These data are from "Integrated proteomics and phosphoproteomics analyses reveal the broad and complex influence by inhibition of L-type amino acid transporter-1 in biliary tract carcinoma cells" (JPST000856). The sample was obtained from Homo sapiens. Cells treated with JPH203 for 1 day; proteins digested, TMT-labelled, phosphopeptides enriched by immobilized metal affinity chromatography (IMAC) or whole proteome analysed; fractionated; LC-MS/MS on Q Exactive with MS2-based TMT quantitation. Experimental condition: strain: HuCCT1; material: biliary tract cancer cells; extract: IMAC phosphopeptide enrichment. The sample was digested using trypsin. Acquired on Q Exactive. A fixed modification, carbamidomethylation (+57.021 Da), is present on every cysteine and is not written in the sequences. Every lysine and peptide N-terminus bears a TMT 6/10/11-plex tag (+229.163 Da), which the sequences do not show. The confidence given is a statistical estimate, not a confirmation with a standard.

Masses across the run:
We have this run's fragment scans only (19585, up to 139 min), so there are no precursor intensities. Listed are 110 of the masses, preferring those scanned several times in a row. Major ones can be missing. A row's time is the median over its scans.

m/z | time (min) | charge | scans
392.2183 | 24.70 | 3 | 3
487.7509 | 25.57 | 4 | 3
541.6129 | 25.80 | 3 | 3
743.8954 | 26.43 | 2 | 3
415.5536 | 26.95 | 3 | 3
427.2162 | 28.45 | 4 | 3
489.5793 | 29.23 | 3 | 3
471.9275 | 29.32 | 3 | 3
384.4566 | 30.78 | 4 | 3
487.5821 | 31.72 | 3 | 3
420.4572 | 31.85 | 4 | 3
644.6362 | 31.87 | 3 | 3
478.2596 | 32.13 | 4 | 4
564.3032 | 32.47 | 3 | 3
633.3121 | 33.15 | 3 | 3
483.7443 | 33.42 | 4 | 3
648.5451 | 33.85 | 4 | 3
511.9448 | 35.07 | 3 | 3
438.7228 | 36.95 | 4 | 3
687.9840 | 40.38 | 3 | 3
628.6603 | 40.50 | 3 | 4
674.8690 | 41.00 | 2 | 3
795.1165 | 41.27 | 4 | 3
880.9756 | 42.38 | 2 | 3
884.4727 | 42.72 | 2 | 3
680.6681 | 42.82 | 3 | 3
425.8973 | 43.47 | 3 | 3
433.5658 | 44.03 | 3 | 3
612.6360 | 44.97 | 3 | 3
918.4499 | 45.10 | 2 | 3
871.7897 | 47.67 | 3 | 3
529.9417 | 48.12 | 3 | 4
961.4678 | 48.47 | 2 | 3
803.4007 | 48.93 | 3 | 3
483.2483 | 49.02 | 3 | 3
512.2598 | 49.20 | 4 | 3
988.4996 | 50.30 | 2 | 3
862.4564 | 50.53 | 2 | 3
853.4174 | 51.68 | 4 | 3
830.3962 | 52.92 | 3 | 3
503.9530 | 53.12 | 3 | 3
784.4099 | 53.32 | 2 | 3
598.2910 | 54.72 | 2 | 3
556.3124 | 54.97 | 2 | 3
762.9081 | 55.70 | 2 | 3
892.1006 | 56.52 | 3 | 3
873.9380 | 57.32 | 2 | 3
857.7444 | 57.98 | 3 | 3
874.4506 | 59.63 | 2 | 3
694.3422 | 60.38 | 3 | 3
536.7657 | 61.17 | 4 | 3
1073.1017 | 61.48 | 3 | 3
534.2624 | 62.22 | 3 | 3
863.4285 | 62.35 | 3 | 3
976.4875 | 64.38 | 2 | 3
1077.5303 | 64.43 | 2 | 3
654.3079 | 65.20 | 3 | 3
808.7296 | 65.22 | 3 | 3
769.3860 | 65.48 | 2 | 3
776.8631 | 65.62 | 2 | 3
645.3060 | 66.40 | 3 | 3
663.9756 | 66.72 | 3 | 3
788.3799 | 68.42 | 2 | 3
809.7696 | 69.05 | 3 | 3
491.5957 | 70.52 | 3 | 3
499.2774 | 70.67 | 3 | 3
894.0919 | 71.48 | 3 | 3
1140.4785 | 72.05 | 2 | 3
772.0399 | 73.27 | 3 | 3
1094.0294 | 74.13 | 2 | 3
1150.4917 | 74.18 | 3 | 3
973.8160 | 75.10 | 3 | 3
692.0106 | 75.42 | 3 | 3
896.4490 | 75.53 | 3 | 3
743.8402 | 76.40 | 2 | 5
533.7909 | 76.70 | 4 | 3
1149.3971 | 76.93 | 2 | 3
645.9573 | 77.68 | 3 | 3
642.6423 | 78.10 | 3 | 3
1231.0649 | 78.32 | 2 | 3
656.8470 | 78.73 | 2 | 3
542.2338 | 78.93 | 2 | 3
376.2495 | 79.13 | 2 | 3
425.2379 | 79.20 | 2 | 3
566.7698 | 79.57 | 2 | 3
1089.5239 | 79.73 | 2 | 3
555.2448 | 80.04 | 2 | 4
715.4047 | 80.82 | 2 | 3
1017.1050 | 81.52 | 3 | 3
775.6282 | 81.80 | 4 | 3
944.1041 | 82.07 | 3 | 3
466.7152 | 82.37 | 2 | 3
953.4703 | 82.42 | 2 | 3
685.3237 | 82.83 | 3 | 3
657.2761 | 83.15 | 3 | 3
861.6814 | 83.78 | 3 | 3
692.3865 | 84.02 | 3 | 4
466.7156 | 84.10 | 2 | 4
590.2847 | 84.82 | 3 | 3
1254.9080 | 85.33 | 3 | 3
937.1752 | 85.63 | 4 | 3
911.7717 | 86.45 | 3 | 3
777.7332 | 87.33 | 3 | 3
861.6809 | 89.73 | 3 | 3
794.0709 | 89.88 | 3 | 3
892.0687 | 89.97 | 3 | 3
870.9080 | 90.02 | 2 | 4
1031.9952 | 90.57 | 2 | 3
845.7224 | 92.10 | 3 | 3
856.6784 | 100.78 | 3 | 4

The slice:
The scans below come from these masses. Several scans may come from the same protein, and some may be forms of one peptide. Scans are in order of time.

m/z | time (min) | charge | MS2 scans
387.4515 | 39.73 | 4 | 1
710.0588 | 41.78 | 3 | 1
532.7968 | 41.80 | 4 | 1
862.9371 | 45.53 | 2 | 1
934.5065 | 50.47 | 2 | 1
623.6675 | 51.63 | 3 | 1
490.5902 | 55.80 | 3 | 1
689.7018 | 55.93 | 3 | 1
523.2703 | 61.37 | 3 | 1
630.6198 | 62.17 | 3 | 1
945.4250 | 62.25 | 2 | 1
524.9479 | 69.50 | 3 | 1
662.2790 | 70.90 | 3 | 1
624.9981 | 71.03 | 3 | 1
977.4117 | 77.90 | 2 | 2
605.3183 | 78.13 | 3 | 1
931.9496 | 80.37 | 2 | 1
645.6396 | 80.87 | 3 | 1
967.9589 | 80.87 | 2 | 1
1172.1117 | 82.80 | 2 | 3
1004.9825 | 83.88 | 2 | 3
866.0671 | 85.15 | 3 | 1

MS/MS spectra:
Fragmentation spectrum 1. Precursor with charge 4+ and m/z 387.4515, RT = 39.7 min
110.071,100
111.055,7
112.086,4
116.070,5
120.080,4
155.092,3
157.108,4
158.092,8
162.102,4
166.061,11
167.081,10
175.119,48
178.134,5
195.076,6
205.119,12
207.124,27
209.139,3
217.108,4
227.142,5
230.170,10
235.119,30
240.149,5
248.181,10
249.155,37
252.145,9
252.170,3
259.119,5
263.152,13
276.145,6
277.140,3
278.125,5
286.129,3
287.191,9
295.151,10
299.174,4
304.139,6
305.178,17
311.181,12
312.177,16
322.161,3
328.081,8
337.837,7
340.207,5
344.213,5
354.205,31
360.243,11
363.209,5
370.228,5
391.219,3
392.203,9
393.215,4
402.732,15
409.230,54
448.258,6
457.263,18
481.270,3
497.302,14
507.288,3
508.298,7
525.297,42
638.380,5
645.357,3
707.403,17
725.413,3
Top candidate: GTHLS[Phospho]PHVPHR (secure, 99%)
Protein: Integrin beta-4 (ITGB4, P16144)
Assignments:
mz,ion
110.071,immonium H
112.086,immonium R-NH3
157.108,y_1-H2O
158.092,y_1-NH3
175.119,y_1
205.119,y_3++
207.124,internal-PH-CO
230.170,tag ion
235.119,internal-PH
263.152,b_3++
287.191,b_1
295.151,y_2-NH3
312.177,y_2
354.205,b_5-H3PO4++
360.243,a_2
370.228,b_2-H2O
391.219,y_3-H2O
392.203,y_3-NH3
402.732,b_6-H3PO4++
409.230,y_3
497.302,a_3
507.288,b_3-H2O
508.298,y_4
525.297,b_3
638.380,b_4
645.357,y_5
707.403,b_5-H3PO4

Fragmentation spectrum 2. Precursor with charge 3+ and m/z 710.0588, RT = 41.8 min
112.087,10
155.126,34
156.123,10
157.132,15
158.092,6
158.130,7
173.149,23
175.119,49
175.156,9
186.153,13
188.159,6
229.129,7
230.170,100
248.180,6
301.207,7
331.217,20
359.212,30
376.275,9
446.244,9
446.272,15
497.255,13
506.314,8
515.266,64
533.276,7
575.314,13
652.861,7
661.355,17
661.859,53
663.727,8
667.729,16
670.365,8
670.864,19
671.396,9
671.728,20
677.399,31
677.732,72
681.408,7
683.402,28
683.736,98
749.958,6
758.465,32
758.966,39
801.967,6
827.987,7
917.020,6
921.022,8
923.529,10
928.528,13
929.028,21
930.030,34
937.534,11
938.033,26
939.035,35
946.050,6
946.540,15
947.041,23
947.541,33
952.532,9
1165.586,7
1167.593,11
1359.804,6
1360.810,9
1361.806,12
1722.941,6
Top candidate: ESS[Phospho]PKKEETVAR (secure, 98%)
Protein: Male-specific lethal 1 homolog (MSL1, Q68DK7)
Assignments:
mz,ion
112.087,immonium R-NH3
158.092,y_1-NH3
175.119,y_1
229.129,y_2-NH3
230.170,tag ion
331.217,a_1
359.212,b_1
446.244,b_2
446.272,y_4
515.266,b_3-H3PO4
575.314,y_5
677.399,precursor-H3PO4+++
677.732,precursor-H3PO4+++ iso1
749.958,y_9-NH3++
758.465,y_9++
758.966,y_9++ iso1

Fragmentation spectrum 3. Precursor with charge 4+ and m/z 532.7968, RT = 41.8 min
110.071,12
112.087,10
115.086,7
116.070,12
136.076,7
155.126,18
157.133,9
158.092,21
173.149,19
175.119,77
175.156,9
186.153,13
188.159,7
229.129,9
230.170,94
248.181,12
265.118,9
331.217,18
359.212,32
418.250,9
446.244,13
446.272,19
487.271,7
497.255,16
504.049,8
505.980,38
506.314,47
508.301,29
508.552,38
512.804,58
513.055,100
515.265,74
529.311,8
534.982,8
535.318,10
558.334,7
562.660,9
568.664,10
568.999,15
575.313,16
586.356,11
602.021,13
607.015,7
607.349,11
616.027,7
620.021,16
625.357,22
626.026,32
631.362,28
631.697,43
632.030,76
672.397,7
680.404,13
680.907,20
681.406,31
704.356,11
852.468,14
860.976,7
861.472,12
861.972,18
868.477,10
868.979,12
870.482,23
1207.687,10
The same neutral mass as scan 2, in a different charge state and at about the same time. Recurring here: scan 2's b_1, b_2, y_1, y_4 and y_5.
Top candidate: ESS[Phospho]PKKEETVAR (secure, 98%)
Protein: Male-specific lethal 1 homolog (MSL1, Q68DK7)
Assignments:
mz,ion
112.087,immonium R-NH3
158.092,y_1-NH3
175.119,y_1
229.129,y_2-NH3
230.170,tag ion
331.217,a_1
359.212,b_1
418.250,a_2
446.244,b_2
446.272,y_4
505.980,y_9+++
506.314,y_9+++ iso1
508.301,precursor-H3PO4++++
508.552,precursor-H3PO4++++ iso1
515.265,b_3-H3PO4
575.313,y_5
704.356,y_6

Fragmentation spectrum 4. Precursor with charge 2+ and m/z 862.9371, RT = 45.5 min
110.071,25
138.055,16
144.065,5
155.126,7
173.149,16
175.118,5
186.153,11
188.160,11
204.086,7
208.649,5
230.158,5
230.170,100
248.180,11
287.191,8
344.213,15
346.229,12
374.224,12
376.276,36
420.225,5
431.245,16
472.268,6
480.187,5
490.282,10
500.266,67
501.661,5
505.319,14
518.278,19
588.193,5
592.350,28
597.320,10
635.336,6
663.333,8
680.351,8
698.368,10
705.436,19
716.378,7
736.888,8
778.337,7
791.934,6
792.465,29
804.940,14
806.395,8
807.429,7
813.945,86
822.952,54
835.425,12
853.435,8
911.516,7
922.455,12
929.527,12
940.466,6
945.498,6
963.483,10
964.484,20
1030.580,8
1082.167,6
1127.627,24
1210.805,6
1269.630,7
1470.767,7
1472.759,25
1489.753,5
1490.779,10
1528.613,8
Top candidate: GSGSPTHSLS[Phospho]Q[Deamidated]K (probable, 90%)
Protein: Protein PIMREG (PIMREG, Q9BSJ6)
Assignments:
mz,ion
110.071,immonium H
230.170,tag ion
287.191,b_1
346.229,a_2
374.224,b_2
376.276,y_1
431.245,b_3
490.282,a_4
500.266,b_4-H2O
505.319,y_2
518.278,b_4
597.320,b_5-H2O
698.368,b_6-H2O
716.378,b_6
813.945,precursor-H3PO4++
835.425,b_7-H2O
853.435,b_7
911.516,y_6-H3PO4
922.455,b_8-H2O
940.466,b_8

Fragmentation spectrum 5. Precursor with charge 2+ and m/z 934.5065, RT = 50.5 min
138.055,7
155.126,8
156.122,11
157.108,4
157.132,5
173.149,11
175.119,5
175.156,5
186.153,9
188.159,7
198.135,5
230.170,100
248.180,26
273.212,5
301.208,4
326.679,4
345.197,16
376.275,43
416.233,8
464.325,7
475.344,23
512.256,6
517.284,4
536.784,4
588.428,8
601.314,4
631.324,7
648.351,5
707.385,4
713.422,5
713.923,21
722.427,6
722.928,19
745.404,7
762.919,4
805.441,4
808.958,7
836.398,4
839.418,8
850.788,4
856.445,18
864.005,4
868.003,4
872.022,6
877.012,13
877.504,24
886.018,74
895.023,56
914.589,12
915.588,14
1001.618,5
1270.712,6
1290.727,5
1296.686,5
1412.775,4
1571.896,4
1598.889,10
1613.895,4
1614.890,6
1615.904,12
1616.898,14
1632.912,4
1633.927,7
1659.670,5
Top candidate: DATNRS[Phospho]PTQIVK (probable, 95%)
Protein: Rho GTPase-activating protein 32 (ARHGAP32, A7KAX9)
Assignments:
mz,ion
230.170,tag ion
345.197,b_1
376.275,y_1
416.233,b_2
475.344,y_2
517.284,b_3
588.428,y_3
631.324,b_4
648.351,b_10-H3PO4++
713.422,y_11-H3PO4++
856.445,b_6-H3PO4
914.589,y_6

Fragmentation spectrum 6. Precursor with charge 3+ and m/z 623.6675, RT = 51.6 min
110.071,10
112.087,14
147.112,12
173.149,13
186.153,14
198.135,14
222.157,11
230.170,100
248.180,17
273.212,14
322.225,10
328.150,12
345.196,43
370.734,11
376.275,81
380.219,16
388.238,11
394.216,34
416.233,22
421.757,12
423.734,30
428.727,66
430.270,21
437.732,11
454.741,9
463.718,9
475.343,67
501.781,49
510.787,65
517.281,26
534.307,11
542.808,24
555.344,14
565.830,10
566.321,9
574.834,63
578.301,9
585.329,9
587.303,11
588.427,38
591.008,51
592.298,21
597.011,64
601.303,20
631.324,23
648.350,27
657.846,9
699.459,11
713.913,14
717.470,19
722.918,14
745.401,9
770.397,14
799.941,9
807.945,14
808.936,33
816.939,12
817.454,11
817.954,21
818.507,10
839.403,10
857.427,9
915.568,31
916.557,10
Relative to scan 5, the neutral mass is about 0.98 Da heavier. Shared peaks include scan 5's b_1, b_2, b_3, b_4, y_1, y_2 and y_3.
Top candidate: DATNRSPT[Phospho]Q[Deamidated]IVK (favoured, 80%) / DATNRS[Phospho]PTQIVK with an M+1 precursor (outside chance, 5%)
Protein: Rho GTPase-activating protein 32 (ARHGAP32, A7KAX9)
Assignments (top candidate):
mz,ion
112.087,immonium R-NH3
230.170,tag ion
345.196,b_1
376.275,y_1
388.238,a_2
394.216,b_5++
416.233,b_2
428.727,b_6-H2O++
437.732,b_6++
475.343,y_2
517.281,b_3
588.427,y_3
591.008,precursor-H3PO4+++
592.298,b_9-H3PO4++
631.324,b_4
699.459,y_4-H2O
713.913,y_11-H3PO4++
717.470,y_4
770.397,b_5-NH3
857.427,b_6-NH3

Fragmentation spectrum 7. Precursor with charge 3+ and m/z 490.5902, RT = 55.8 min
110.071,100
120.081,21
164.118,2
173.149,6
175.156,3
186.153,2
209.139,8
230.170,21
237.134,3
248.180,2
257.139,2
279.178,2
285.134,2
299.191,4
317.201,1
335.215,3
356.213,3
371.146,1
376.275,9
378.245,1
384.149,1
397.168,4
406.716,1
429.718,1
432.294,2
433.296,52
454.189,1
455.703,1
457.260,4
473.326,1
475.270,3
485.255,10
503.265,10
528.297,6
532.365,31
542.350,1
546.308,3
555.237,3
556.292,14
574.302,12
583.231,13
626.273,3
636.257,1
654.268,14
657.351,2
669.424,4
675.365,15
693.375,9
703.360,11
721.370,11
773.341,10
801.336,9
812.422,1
Top candidate: S[Phospho]GEAFHVGK (secure, 99%)
Protein: Alpha-2-HS-glycoprotein (AHSG, P12763, Bos taurus), a common contaminant
Assignments:
mz,ion
110.071,immonium H
120.081,immonium F
209.139,internal-HV-CO
230.170,tag ion
237.134,internal-HV
257.139,internal-FH-CO
285.134,internal-FH
335.215,y_4++
356.213,b_2-H3PO4
376.275,y_1
397.168,b_1
433.296,y_2
454.189,b_2
485.255,b_3-H3PO4
528.297,y_8-H2O++
532.365,y_3
555.237,a_3
556.292,b_4-H3PO4
583.231,b_3
626.273,a_4
636.257,b_4-H2O
654.268,b_4
669.424,y_4
703.360,b_5-H3PO4
773.341,a_5
801.336,b_5

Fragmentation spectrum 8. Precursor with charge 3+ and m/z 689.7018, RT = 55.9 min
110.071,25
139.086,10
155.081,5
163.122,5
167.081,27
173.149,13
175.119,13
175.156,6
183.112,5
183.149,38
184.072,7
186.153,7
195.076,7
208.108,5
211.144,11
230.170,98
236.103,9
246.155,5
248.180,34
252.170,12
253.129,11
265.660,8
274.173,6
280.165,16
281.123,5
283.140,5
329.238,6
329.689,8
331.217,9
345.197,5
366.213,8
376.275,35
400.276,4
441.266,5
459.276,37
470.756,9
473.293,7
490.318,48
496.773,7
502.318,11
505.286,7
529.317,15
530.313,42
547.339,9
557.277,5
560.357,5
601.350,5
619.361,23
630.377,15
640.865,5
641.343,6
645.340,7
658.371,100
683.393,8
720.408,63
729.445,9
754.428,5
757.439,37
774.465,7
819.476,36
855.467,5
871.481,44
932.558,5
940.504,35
Top candidate: TQAQVNS[Phospho]PIVTENK (secure, 99%)
Protein: Rho GTPase-activating protein 32 (ARHGAP32, A7KAX9)
Assignments:
mz,ion
183.149,internal-PI-CO
211.144,internal-PI
230.170,tag ion
331.217,b_1
376.275,y_1
441.266,b_2-H2O
459.276,b_2
473.293,y_2-NH3
490.318,y_2
502.318,a_3
530.313,b_3
601.350,y_3-H2O
619.361,y_3
630.377,a_4
641.343,b_4-NH3
658.371,b_4
720.408,y_4
729.445,a_5
757.439,b_5
819.476,y_5
871.481,b_6
932.558,y_6
940.504,b_7-H3PO4

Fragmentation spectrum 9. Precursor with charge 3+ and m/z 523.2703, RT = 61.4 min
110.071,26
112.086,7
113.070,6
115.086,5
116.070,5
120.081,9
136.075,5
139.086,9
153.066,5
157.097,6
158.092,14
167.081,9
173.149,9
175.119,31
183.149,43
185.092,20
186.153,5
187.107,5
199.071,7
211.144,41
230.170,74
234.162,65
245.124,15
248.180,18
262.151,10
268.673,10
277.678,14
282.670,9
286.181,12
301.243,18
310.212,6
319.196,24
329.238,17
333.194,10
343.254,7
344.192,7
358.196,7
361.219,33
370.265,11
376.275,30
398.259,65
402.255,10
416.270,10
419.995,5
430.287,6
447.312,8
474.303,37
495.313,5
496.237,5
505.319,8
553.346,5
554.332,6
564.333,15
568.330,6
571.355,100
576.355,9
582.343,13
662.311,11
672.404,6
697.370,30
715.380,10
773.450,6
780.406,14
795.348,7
Top candidate: VS[Phospho]PSDTTPLVSR (secure, 98%)
Protein: Chromodomain-helicase-DNA-binding protein 8 (CHD8, Q9HCK8)
Assignments:
mz,ion
112.086,immonium R-NH3
157.097,internal-PS-CO
158.092,y_1-NH3
167.081,internal-PS-H2O
175.119,y_1
183.149,internal-PL-CO
185.092,internal-PS
187.107,internal-VS
211.144,internal-PL
230.170,tag ion
245.124,y_2-NH3
262.151,y_2
286.181,y_5++
301.243,a_1
310.212,internal-PLV
329.238,b_1
344.192,y_3-NH3
361.219,y_3
398.259,b_2-H3PO4
474.303,y_4
495.313,b_3-H3PO4
496.237,b_2
553.346,y_5-H2O
554.332,y_5-NH3
571.355,y_5
582.343,b_4-H3PO4
662.311,b_4-H2O
672.404,y_6
697.370,b_5-H3PO4
773.450,y_7
795.348,b_5

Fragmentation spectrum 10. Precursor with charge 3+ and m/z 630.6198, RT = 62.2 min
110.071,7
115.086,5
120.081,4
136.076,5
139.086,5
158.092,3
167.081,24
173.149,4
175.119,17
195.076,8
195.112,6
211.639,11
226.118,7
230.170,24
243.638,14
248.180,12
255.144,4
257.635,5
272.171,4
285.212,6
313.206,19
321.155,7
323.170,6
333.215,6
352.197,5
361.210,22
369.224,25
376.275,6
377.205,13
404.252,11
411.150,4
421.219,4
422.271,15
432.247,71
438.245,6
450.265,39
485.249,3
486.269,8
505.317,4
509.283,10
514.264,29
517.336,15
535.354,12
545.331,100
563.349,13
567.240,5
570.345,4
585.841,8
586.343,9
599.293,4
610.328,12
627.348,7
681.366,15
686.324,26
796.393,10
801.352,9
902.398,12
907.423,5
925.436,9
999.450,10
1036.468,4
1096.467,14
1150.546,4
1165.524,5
Top candidate: M[Oxidation]HLPS[Phospho]PTDSNFYR (secure, 99%)
Protein: Epidermal growth factor receptor (EGFR, P00533)
Assignments:
mz,ion
110.071,immonium H
120.081,immonium F
136.076,immonium Y
158.092,y_1-NH3
175.119,y_1
230.170,tag ion
257.635,b_2++
321.155,y_2-NH3
377.205,b_1
450.265,b_2-CH4SO
485.249,y_3
486.269,a_2
514.264,b_2
563.349,b_3-CH4SO
599.293,y_4
627.348,b_3
686.324,y_5
801.352,y_6
902.398,y_7
999.450,y_8
1165.524,y_10-H3PO4

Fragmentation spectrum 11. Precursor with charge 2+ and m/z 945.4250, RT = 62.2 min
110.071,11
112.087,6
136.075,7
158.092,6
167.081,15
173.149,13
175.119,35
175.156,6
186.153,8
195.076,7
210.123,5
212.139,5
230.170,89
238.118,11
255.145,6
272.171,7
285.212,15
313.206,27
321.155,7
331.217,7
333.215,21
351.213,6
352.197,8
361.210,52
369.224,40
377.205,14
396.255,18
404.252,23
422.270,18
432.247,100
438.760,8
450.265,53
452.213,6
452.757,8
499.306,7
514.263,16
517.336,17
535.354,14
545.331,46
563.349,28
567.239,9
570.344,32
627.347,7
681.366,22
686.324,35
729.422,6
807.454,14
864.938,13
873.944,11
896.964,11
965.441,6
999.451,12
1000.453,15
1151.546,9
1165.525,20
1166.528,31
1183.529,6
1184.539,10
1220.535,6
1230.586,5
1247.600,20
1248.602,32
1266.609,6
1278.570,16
Same neutral mass as scan 10, in a different charge state and at about the same time. Recurring here: scan 10's b_1, b_2, b_3, y_1, y_5 and y_8.
Top candidate: M[Oxidation]HLPS[Phospho]PTDSNFYR (probable, 90%)
Protein: Epidermal growth factor receptor (EGFR, P00533)
Assignments:
mz,ion
110.071,immonium H
112.087,immonium R-NH3
136.075,immonium Y
158.092,y_1-NH3
175.119,y_1
230.170,tag ion
321.155,y_2-NH3
377.205,b_1
450.265,b_2-CH4SO
514.263,b_2
563.349,b_3-CH4SO
627.347,b_3
686.324,y_5
999.451,y_8
1000.453,y_8 iso1
1165.525,y_10-H3PO4

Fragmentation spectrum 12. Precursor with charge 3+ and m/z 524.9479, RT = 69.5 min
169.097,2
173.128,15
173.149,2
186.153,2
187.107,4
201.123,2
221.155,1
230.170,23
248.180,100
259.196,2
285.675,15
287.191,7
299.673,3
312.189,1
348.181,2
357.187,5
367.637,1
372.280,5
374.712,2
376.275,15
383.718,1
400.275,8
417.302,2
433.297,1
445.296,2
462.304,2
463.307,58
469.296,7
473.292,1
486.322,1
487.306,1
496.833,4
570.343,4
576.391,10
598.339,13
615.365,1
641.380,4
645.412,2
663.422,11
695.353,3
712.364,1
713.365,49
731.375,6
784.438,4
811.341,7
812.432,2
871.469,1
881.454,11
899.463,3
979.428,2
Top candidate: GLS[Phospho]EDVSISK (secure, 99%)
Protein: 116 kDa U5 small nuclear ribonucleoprotein component (EFTUD2, Q15029)
Assignments:
mz,ion
169.097,internal-VS-H2O
173.128,internal-SI-CO
187.107,internal-VS
201.123,internal-SI
230.170,tag ion
259.196,a_1
287.191,b_1
372.280,a_2
376.275,y_1
400.275,b_2
445.296,y_2-H2O
463.307,y_2
469.296,b_3-H3PO4
576.391,y_3
598.339,b_4-H3PO4
645.412,y_4-H2O
663.422,y_4
713.365,b_5-H3PO4
811.341,b_5
812.432,b_6-H3PO4
899.463,b_7-H3PO4
979.428,b_7-H2O

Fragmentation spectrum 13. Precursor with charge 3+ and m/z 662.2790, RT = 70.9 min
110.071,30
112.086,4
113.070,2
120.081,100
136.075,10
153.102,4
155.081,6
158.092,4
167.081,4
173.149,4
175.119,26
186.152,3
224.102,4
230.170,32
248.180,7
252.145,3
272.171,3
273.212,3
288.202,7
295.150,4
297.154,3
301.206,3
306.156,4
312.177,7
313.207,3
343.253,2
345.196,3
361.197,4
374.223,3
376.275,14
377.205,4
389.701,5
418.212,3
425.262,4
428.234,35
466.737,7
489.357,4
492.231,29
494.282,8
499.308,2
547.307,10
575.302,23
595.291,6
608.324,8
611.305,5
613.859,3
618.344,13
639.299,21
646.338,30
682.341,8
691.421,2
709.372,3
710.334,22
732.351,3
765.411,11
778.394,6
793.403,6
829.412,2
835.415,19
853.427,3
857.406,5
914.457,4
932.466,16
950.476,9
Top candidate: M[Oxidation]DFAFPGS[Phospho]TNS[Phospho]LHR (probable, 95%)
Protein: Integrin beta-4 (ITGB4, P16144)
Assignments:
mz,ion
110.071,immonium H
112.086,immonium R-NH3
120.081,immonium F
155.081,internal-PG
158.092,y_1-NH3
175.119,y_1
230.170,tag ion
295.150,y_2-NH3
312.177,y_2
377.205,b_1
425.262,y_3
428.234,b_2-CH4SO
492.231,b_2
494.282,y_4-H3PO4
575.302,b_3-CH4SO
608.324,y_5-H3PO4
611.305,a_3
639.299,b_3
646.338,b_4-CH4SO
682.341,a_4
709.372,y_6-H3PO4
710.334,b_4
793.403,b_5-CH4SO
829.412,a_5
857.406,b_5

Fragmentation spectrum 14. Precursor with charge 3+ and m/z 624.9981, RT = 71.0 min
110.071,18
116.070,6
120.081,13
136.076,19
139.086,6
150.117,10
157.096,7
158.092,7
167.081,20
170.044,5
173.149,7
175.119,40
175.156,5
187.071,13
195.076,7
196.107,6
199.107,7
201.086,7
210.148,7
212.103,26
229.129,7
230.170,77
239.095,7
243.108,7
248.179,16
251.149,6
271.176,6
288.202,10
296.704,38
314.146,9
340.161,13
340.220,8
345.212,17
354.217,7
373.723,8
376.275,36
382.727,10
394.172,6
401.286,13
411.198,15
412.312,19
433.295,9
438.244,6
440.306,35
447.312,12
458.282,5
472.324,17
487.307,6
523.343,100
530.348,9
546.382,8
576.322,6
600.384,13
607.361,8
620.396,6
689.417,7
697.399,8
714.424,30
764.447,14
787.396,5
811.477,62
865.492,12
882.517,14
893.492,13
Top candidate: PLT[Phospho]PSGEAPNQALLR (secure, 99%)
Protein: Epidermal growth factor receptor (EGFR, P00533)
Assignments:
mz,ion
158.092,y_1-NH3
175.119,y_1
187.071,internal-GE
201.086,internal-EA
212.103,internal-PN
230.170,tag ion
243.108,internal-NQ
271.176,y_2-NH3
288.202,y_2
314.146,internal-NQA
340.161,internal-PNQ
401.286,y_3
411.198,internal-APNQ
412.312,a_2
440.306,b_2
472.324,y_4
523.343,b_3-H3PO4
600.384,y_5
620.396,b_4-H3PO4
697.399,y_6-NH3
714.424,y_6
764.447,b_6-H3PO4
787.396,b_5-H2O
811.477,y_7
865.492,y_8-NH3
882.517,y_8
893.492,b_7-H3PO4

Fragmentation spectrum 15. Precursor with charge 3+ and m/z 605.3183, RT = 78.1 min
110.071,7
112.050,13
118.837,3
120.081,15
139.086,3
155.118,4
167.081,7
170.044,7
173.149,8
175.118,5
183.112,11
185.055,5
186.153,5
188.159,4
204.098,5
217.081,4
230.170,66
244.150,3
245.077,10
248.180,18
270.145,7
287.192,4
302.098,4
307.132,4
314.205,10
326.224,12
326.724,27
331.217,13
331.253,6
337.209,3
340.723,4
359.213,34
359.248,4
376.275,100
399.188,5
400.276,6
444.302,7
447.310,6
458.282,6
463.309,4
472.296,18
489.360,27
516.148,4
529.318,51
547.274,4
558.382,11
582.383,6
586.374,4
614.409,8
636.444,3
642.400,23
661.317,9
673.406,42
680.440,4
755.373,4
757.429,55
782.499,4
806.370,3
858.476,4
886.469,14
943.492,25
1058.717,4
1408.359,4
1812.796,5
Top candidate: ELGLDEGVDS[Phospho]LK with an M+1 precursor (secure, 99%)
Protein: DnaJ homolog subfamily C member 9 (DNAJC9, Q8WXX5)
Assignments:
mz,ion
217.081,internal-DE-CO
230.170,tag ion
245.077,internal-DE
302.098,internal-DEG
331.217,a_1
337.209,y_4-H3PO4++
359.213,b_1
359.248,y_1-NH3
376.275,y_1
444.302,a_2
472.296,b_2
489.360,y_2
529.318,b_3
558.382,y_3-H3PO4
614.409,a_4
642.400,b_4
673.406,y_4-H3PO4
757.429,b_5
858.476,a_6
886.469,b_6
943.492,b_7

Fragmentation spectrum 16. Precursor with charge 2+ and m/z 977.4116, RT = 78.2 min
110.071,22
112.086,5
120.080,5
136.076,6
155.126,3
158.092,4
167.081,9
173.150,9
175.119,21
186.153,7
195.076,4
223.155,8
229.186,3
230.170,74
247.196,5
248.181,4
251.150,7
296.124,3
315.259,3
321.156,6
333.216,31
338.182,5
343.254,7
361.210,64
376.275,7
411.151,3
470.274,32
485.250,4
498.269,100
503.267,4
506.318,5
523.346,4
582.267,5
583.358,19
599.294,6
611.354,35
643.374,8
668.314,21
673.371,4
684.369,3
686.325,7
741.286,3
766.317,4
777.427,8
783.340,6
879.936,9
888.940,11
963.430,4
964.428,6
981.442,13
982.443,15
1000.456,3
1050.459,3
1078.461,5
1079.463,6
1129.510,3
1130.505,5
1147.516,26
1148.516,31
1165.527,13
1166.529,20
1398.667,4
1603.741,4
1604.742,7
Against scan 10, the neutral mass is about 63.97 Da heavier. The peaks in common include scan 10's y_1, y_3 and y_4.
Top candidate: MHLPS[Phospho]PTDS[Phospho]NFYR (probable, 85%) / MHLPS[Phospho]PT[Phospho]DSNFYR (outside chance, 10%)
Protein: Epidermal growth factor receptor (EGFR, P00533)
Assignments (top candidate):
mz,ion
110.071,immonium H
112.086,immonium R-NH3
120.080,immonium F
136.076,immonium Y
158.092,y_1-NH3
175.119,y_1
223.155,internal-HL-CO
230.170,tag ion
251.150,internal-HL
321.156,y_2-NH3
333.216,a_1
338.182,y_2
361.210,b_1
470.274,a_2
485.250,y_3
498.269,b_2
582.267,y_4-NH3
583.358,a_3
599.294,y_4
611.354,b_3
668.314,y_5-H3PO4
777.427,b_5-H3PO4
783.340,y_6-H3PO4
981.442,y_8-H3PO4
982.443,y_8-H3PO4 iso1

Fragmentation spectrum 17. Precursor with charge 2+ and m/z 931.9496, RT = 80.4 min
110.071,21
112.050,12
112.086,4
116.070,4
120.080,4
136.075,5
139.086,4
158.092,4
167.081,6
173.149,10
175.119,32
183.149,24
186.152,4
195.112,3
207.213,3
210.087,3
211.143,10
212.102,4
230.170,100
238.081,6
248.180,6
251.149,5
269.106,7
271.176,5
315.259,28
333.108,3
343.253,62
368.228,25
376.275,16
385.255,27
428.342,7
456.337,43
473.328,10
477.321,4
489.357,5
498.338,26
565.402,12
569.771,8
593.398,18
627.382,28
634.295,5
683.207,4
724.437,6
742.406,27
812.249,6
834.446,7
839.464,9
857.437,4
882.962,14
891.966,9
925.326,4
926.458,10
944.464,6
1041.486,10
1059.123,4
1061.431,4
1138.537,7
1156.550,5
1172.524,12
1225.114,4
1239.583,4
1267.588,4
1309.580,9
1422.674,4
Top candidate: LLHMDS[Phospho]DDEIPIR (secure, 99%)
Protein: Centrosome and spindle pole-associated protein 1 (CSPP1, Q1MSJ5)
Assignments:
mz,ion
110.071,immonium H
112.086,immonium R-NH3
158.092,y_1-NH3
175.119,y_1
183.149,internal-IP-CO
211.143,internal-IP
230.170,tag ion
251.149,internal-LH
269.106,internal-HM
271.176,y_2-NH3
315.259,a_1
343.253,b_1
368.228,y_3-NH3
385.255,y_3
428.342,a_2
456.337,b_2
498.338,y_4
565.402,a_3
569.771,b_8-H3PO4++
593.398,b_3
627.382,y_5
634.295,b_9-H3PO4++
724.437,b_4
742.406,y_6
839.464,b_5
857.437,y_7
882.962,precursor-H3PO4++
926.458,y_8-H3PO4
1041.486,y_9-H3PO4
1138.537,b_8-H3PO4
1172.524,y_10-H3PO4
1267.588,b_9-H3PO4
1309.580,y_11-H3PO4
1422.674,y_12-H3PO4

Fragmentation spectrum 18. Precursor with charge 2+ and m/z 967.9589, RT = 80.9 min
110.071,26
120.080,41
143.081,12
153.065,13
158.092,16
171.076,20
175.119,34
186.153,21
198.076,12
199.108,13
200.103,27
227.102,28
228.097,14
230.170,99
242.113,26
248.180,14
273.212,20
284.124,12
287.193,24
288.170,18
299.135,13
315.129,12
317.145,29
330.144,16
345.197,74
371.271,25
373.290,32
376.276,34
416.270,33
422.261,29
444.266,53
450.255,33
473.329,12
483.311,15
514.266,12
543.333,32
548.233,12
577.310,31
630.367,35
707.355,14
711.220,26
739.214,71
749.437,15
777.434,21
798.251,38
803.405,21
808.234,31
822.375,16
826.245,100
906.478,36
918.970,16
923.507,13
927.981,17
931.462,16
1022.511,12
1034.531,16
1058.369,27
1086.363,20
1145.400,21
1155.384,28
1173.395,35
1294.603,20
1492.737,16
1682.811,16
Top candidate: DVVSFEQPEFSVS[Phospho]R (uncertain, 60%) / DVVSFEQPEFS[Phospho]VSR (outside chance, 35%)
Protein: Integrin beta-4 (ITGB4, P16144)
Assignments (top candidate):
mz,ion
120.080,immonium F
158.092,y_1-NH3
175.119,y_1
230.170,tag ion
345.197,b_1
416.270,a_2
444.266,b_2
543.333,b_3
577.310,y_5-H3PO4
630.367,b_4
749.437,a_5
777.434,b_5
803.405,y_7-H3PO4
906.478,b_6
918.970,precursor-H3PO4++
931.462,y_8-H3PO4
1034.531,b_7
1294.603,y_11-H3PO4
1492.737,y_13-H3PO4

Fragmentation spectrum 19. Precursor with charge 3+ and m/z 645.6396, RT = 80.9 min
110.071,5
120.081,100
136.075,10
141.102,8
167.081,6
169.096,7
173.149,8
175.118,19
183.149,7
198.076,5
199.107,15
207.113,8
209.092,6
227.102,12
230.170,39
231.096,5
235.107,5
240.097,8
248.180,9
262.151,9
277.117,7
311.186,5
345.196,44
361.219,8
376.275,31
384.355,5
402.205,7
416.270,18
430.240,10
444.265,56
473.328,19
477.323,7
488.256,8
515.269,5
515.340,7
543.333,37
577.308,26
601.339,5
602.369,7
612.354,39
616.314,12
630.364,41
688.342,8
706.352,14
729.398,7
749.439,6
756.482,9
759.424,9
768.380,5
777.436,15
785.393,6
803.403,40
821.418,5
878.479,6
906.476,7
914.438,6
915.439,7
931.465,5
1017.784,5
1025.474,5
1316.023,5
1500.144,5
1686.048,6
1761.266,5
Top candidate: DVVSFEQPEFS[Phospho]VSR (secure, 98%)
Protein: Integrin beta-4 (ITGB4, P16144)
Assignments:
mz,ion
120.081,immonium F
175.118,y_1
199.107,internal-PE-CO
207.113,internal-SF-CO
209.092,internal-PE-H2O
227.102,internal-PE
230.170,tag ion
235.107,internal-SF
262.151,y_2
277.117,internal-FE
345.196,b_1
361.219,y_3
402.205,y_7-H3PO4++
416.270,a_2
430.240,y_4-H3PO4
444.265,b_2
515.340,a_3
543.333,b_3
577.308,y_5-H3PO4
602.369,a_4
612.354,b_4-H2O
630.364,b_4
706.352,y_6-H3PO4
749.439,a_5
759.424,b_5-H2O
777.436,b_5
803.403,y_7-H3PO4
878.479,a_6
906.476,b_6
931.465,y_8-H3PO4

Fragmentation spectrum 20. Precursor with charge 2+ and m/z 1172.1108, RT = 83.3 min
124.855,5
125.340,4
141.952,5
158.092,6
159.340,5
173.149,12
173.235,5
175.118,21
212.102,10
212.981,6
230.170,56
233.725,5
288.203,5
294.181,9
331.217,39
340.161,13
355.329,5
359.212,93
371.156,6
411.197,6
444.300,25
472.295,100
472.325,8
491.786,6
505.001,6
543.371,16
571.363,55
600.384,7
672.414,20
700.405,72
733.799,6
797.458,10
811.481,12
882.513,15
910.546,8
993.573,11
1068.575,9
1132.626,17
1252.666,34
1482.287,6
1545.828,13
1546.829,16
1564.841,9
Relative to scan 14, the neutral mass is about 470.23 Da heavier. Recurring here: that scan's y_1, y_2, y_4, y_5, y_7 and y_8. Moved by the same mass: scan 14's b_2 to 910.546 (b_6 here).
Top candidate: ELVEPLT[Phospho]PSGEAPNQALLR (secure, 99%)
Protein: Epidermal growth factor receptor (EGFR, P00533)
Assignments:
mz,ion
158.092,y_1-NH3
175.118,y_1
212.102,internal-PN
230.170,tag ion
288.203,y_2
331.217,a_1
340.161,internal-PNQ
359.212,b_1
371.156,internal-PSGE
411.197,internal-APNQ
444.300,a_2
472.295,b_2
472.325,y_4
543.371,a_3
571.363,b_3
600.384,y_5
672.414,a_4
700.405,b_4
797.458,b_5
811.481,y_7
882.513,y_8
910.546,b_6
993.573,b_7-H3PO4
1068.575,y_10
1252.666,y_12
1545.828,y_15-H3PO4
1546.829,y_15-H3PO4 iso1

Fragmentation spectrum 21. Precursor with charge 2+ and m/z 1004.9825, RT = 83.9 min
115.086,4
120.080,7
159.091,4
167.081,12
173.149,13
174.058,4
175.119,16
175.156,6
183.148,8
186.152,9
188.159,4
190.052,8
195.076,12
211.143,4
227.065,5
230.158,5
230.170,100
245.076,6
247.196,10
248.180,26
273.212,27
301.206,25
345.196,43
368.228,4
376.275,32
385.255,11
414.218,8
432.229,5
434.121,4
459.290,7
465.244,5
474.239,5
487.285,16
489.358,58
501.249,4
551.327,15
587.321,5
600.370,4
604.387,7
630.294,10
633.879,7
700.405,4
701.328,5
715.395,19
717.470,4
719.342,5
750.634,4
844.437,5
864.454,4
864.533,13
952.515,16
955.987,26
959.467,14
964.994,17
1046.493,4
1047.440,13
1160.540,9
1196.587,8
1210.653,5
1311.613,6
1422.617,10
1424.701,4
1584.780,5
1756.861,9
Top candidate: AWLDEDSNLSPS[Phospho]PLR (favoured, 80%) / AWLDEDSNLS[Phospho]PSPLR (outside chance, 20%)
Protein: INO80 complex subunit B (INO80B, Q9C086)
Assignments (top candidate):
mz,ion
159.091,immonium W
175.119,y_1
230.170,tag ion
273.212,a_1
301.206,b_1
368.228,y_3-NH3
385.255,y_3
459.290,a_2
487.285,b_2
551.327,y_5-H3PO4
600.370,b_3
715.395,b_4
844.437,b_5
952.515,y_9-H3PO4
955.987,precursor-H3PO4++
959.467,b_6
1046.493,b_7
1160.540,b_8
1196.587,y_11-H3PO4
1311.613,y_12-H3PO4
1424.701,y_13-H3PO4

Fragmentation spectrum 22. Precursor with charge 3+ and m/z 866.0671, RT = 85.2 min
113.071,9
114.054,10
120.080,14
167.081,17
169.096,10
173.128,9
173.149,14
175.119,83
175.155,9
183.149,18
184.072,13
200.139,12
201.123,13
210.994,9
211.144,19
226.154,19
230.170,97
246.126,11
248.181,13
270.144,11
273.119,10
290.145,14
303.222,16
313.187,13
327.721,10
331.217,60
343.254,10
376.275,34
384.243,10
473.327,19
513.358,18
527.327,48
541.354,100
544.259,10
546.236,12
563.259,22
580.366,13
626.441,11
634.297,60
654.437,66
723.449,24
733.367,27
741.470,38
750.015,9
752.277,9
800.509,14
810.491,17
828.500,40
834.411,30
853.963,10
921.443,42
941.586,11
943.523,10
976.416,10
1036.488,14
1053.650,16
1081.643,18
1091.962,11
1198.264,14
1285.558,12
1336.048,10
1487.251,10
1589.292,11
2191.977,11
Top candidate: TPLLSSLS[Phospho]ATS[Phospho]NNSTVACIDR (uncertain, 55%) / TPLLSSLS[Phospho]AT[Phospho]SNNSTVACIDR (outside chance, 35%) / TPLLSSLSAT[Phospho]S[Phospho]NNSTVACIDR (outside chance, 10%)
Protein: Epidermal growth factor receptor (EGFR, P00533)
Assignments (top candidate):
mz,ion
173.128,internal-LS-CO
175.119,y_1
183.149,internal-PL-CO
201.123,internal-LS
211.144,internal-PL
230.170,tag ion
273.119,y_2-NH3
290.145,y_2
303.222,a_1
331.217,b_1
513.358,a_3
541.354,b_3
546.236,y_4-NH3
563.259,y_4
626.441,a_4
634.297,y_5
654.437,b_4
733.367,y_6
741.470,b_5
800.509,a_6
810.491,b_6-H2O
828.500,b_6
834.411,y_7
921.443,y_8
941.586,b_7
1081.643,b_9-H3PO4

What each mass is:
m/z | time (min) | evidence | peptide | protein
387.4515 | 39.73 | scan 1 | GTHLS[Phospho]PHVPHR | ITGB4
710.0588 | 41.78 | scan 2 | ESS[Phospho]PKKEETVAR | MSL1
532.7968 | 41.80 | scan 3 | ESS[Phospho]PKKEETVAR | MSL1
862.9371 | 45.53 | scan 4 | GSGSPTHSLS[Phospho]Q[Deamidated]K | PIMREG
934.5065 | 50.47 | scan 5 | DATNRS[Phospho]PTQIVK | ARHGAP32
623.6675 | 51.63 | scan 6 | DATNRSPT[Phospho]Q[Deamidated]IVK (modification uncertain) | ARHGAP32
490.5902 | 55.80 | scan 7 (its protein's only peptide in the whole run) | S[Phospho]GEAFHVGK | AHSG of Bos taurus, a contaminant (rests on one peptide)
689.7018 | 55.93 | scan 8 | TQAQVNS[Phospho]PIVTENK | ARHGAP32
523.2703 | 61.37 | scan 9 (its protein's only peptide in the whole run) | VS[Phospho]PSDTTPLVSR | CHD8 (rests on one peptide)
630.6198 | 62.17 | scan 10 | M[Oxidation]HLPS[Phospho]PTDSNFYR | EGFR
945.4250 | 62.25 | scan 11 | M[Oxidation]HLPS[Phospho]PTDSNFYR | EGFR
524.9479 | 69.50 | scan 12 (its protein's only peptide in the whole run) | GLS[Phospho]EDVSISK | EFTUD2 (rests on one peptide)
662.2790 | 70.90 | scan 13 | M[Oxidation]DFAFPGS[Phospho]TNS[Phospho]LHR | ITGB4
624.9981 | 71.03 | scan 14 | PLT[Phospho]PSGEAPNQALLR | EGFR
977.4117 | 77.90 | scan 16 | MHLPS[Phospho]PTDS[Phospho]NFYR (site uncertain) | EGFR
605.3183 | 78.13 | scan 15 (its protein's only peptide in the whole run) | ELGLDEGVDS[Phospho]LK with an M+1 precursor | DNAJC9 (rests on one peptide)
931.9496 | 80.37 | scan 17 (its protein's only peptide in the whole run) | LLHMDS[Phospho]DDEIPIR | CSPP1 (rests on one peptide)
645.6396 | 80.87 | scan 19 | DVVSFEQPEFS[Phospho]VSR | ITGB4
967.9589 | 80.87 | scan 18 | DVVSFEQPEFSVS[Phospho]R (site uncertain) | ITGB4
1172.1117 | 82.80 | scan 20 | ELVEPLT[Phospho]PSGEAPNQALLR | EGFR
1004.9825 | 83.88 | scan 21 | AWLDEDSNLSPS[Phospho]PLR (site uncertain) | INO80B
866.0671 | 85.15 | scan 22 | TPLLSSLS[Phospho]ATS[Phospho]NNSTVACIDR (site uncertain) | EGFR

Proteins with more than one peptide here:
- Scans 1, 13, 18 and 19: 3 peptides of Integrin beta-4 (ITGB4, P16144). These scans cover residues 990-1003, 1447-1460 and 1470-1480 of its 1822 residues.
- Scans 5, 6 and 8: 2 peptides of Rho GTPase-activating protein 32 (ARHGAP32, A7KAX9). These scans cover residues 607-620 and 947-958 of its 2087 residues.
- Scans 10, 11, 14, 16, 20 and 22: 4 peptides of Epidermal growth factor receptor (EGFR, P00533). These scans cover residues 687-705, 987-999 and 1032-1052 of its 1210 residues.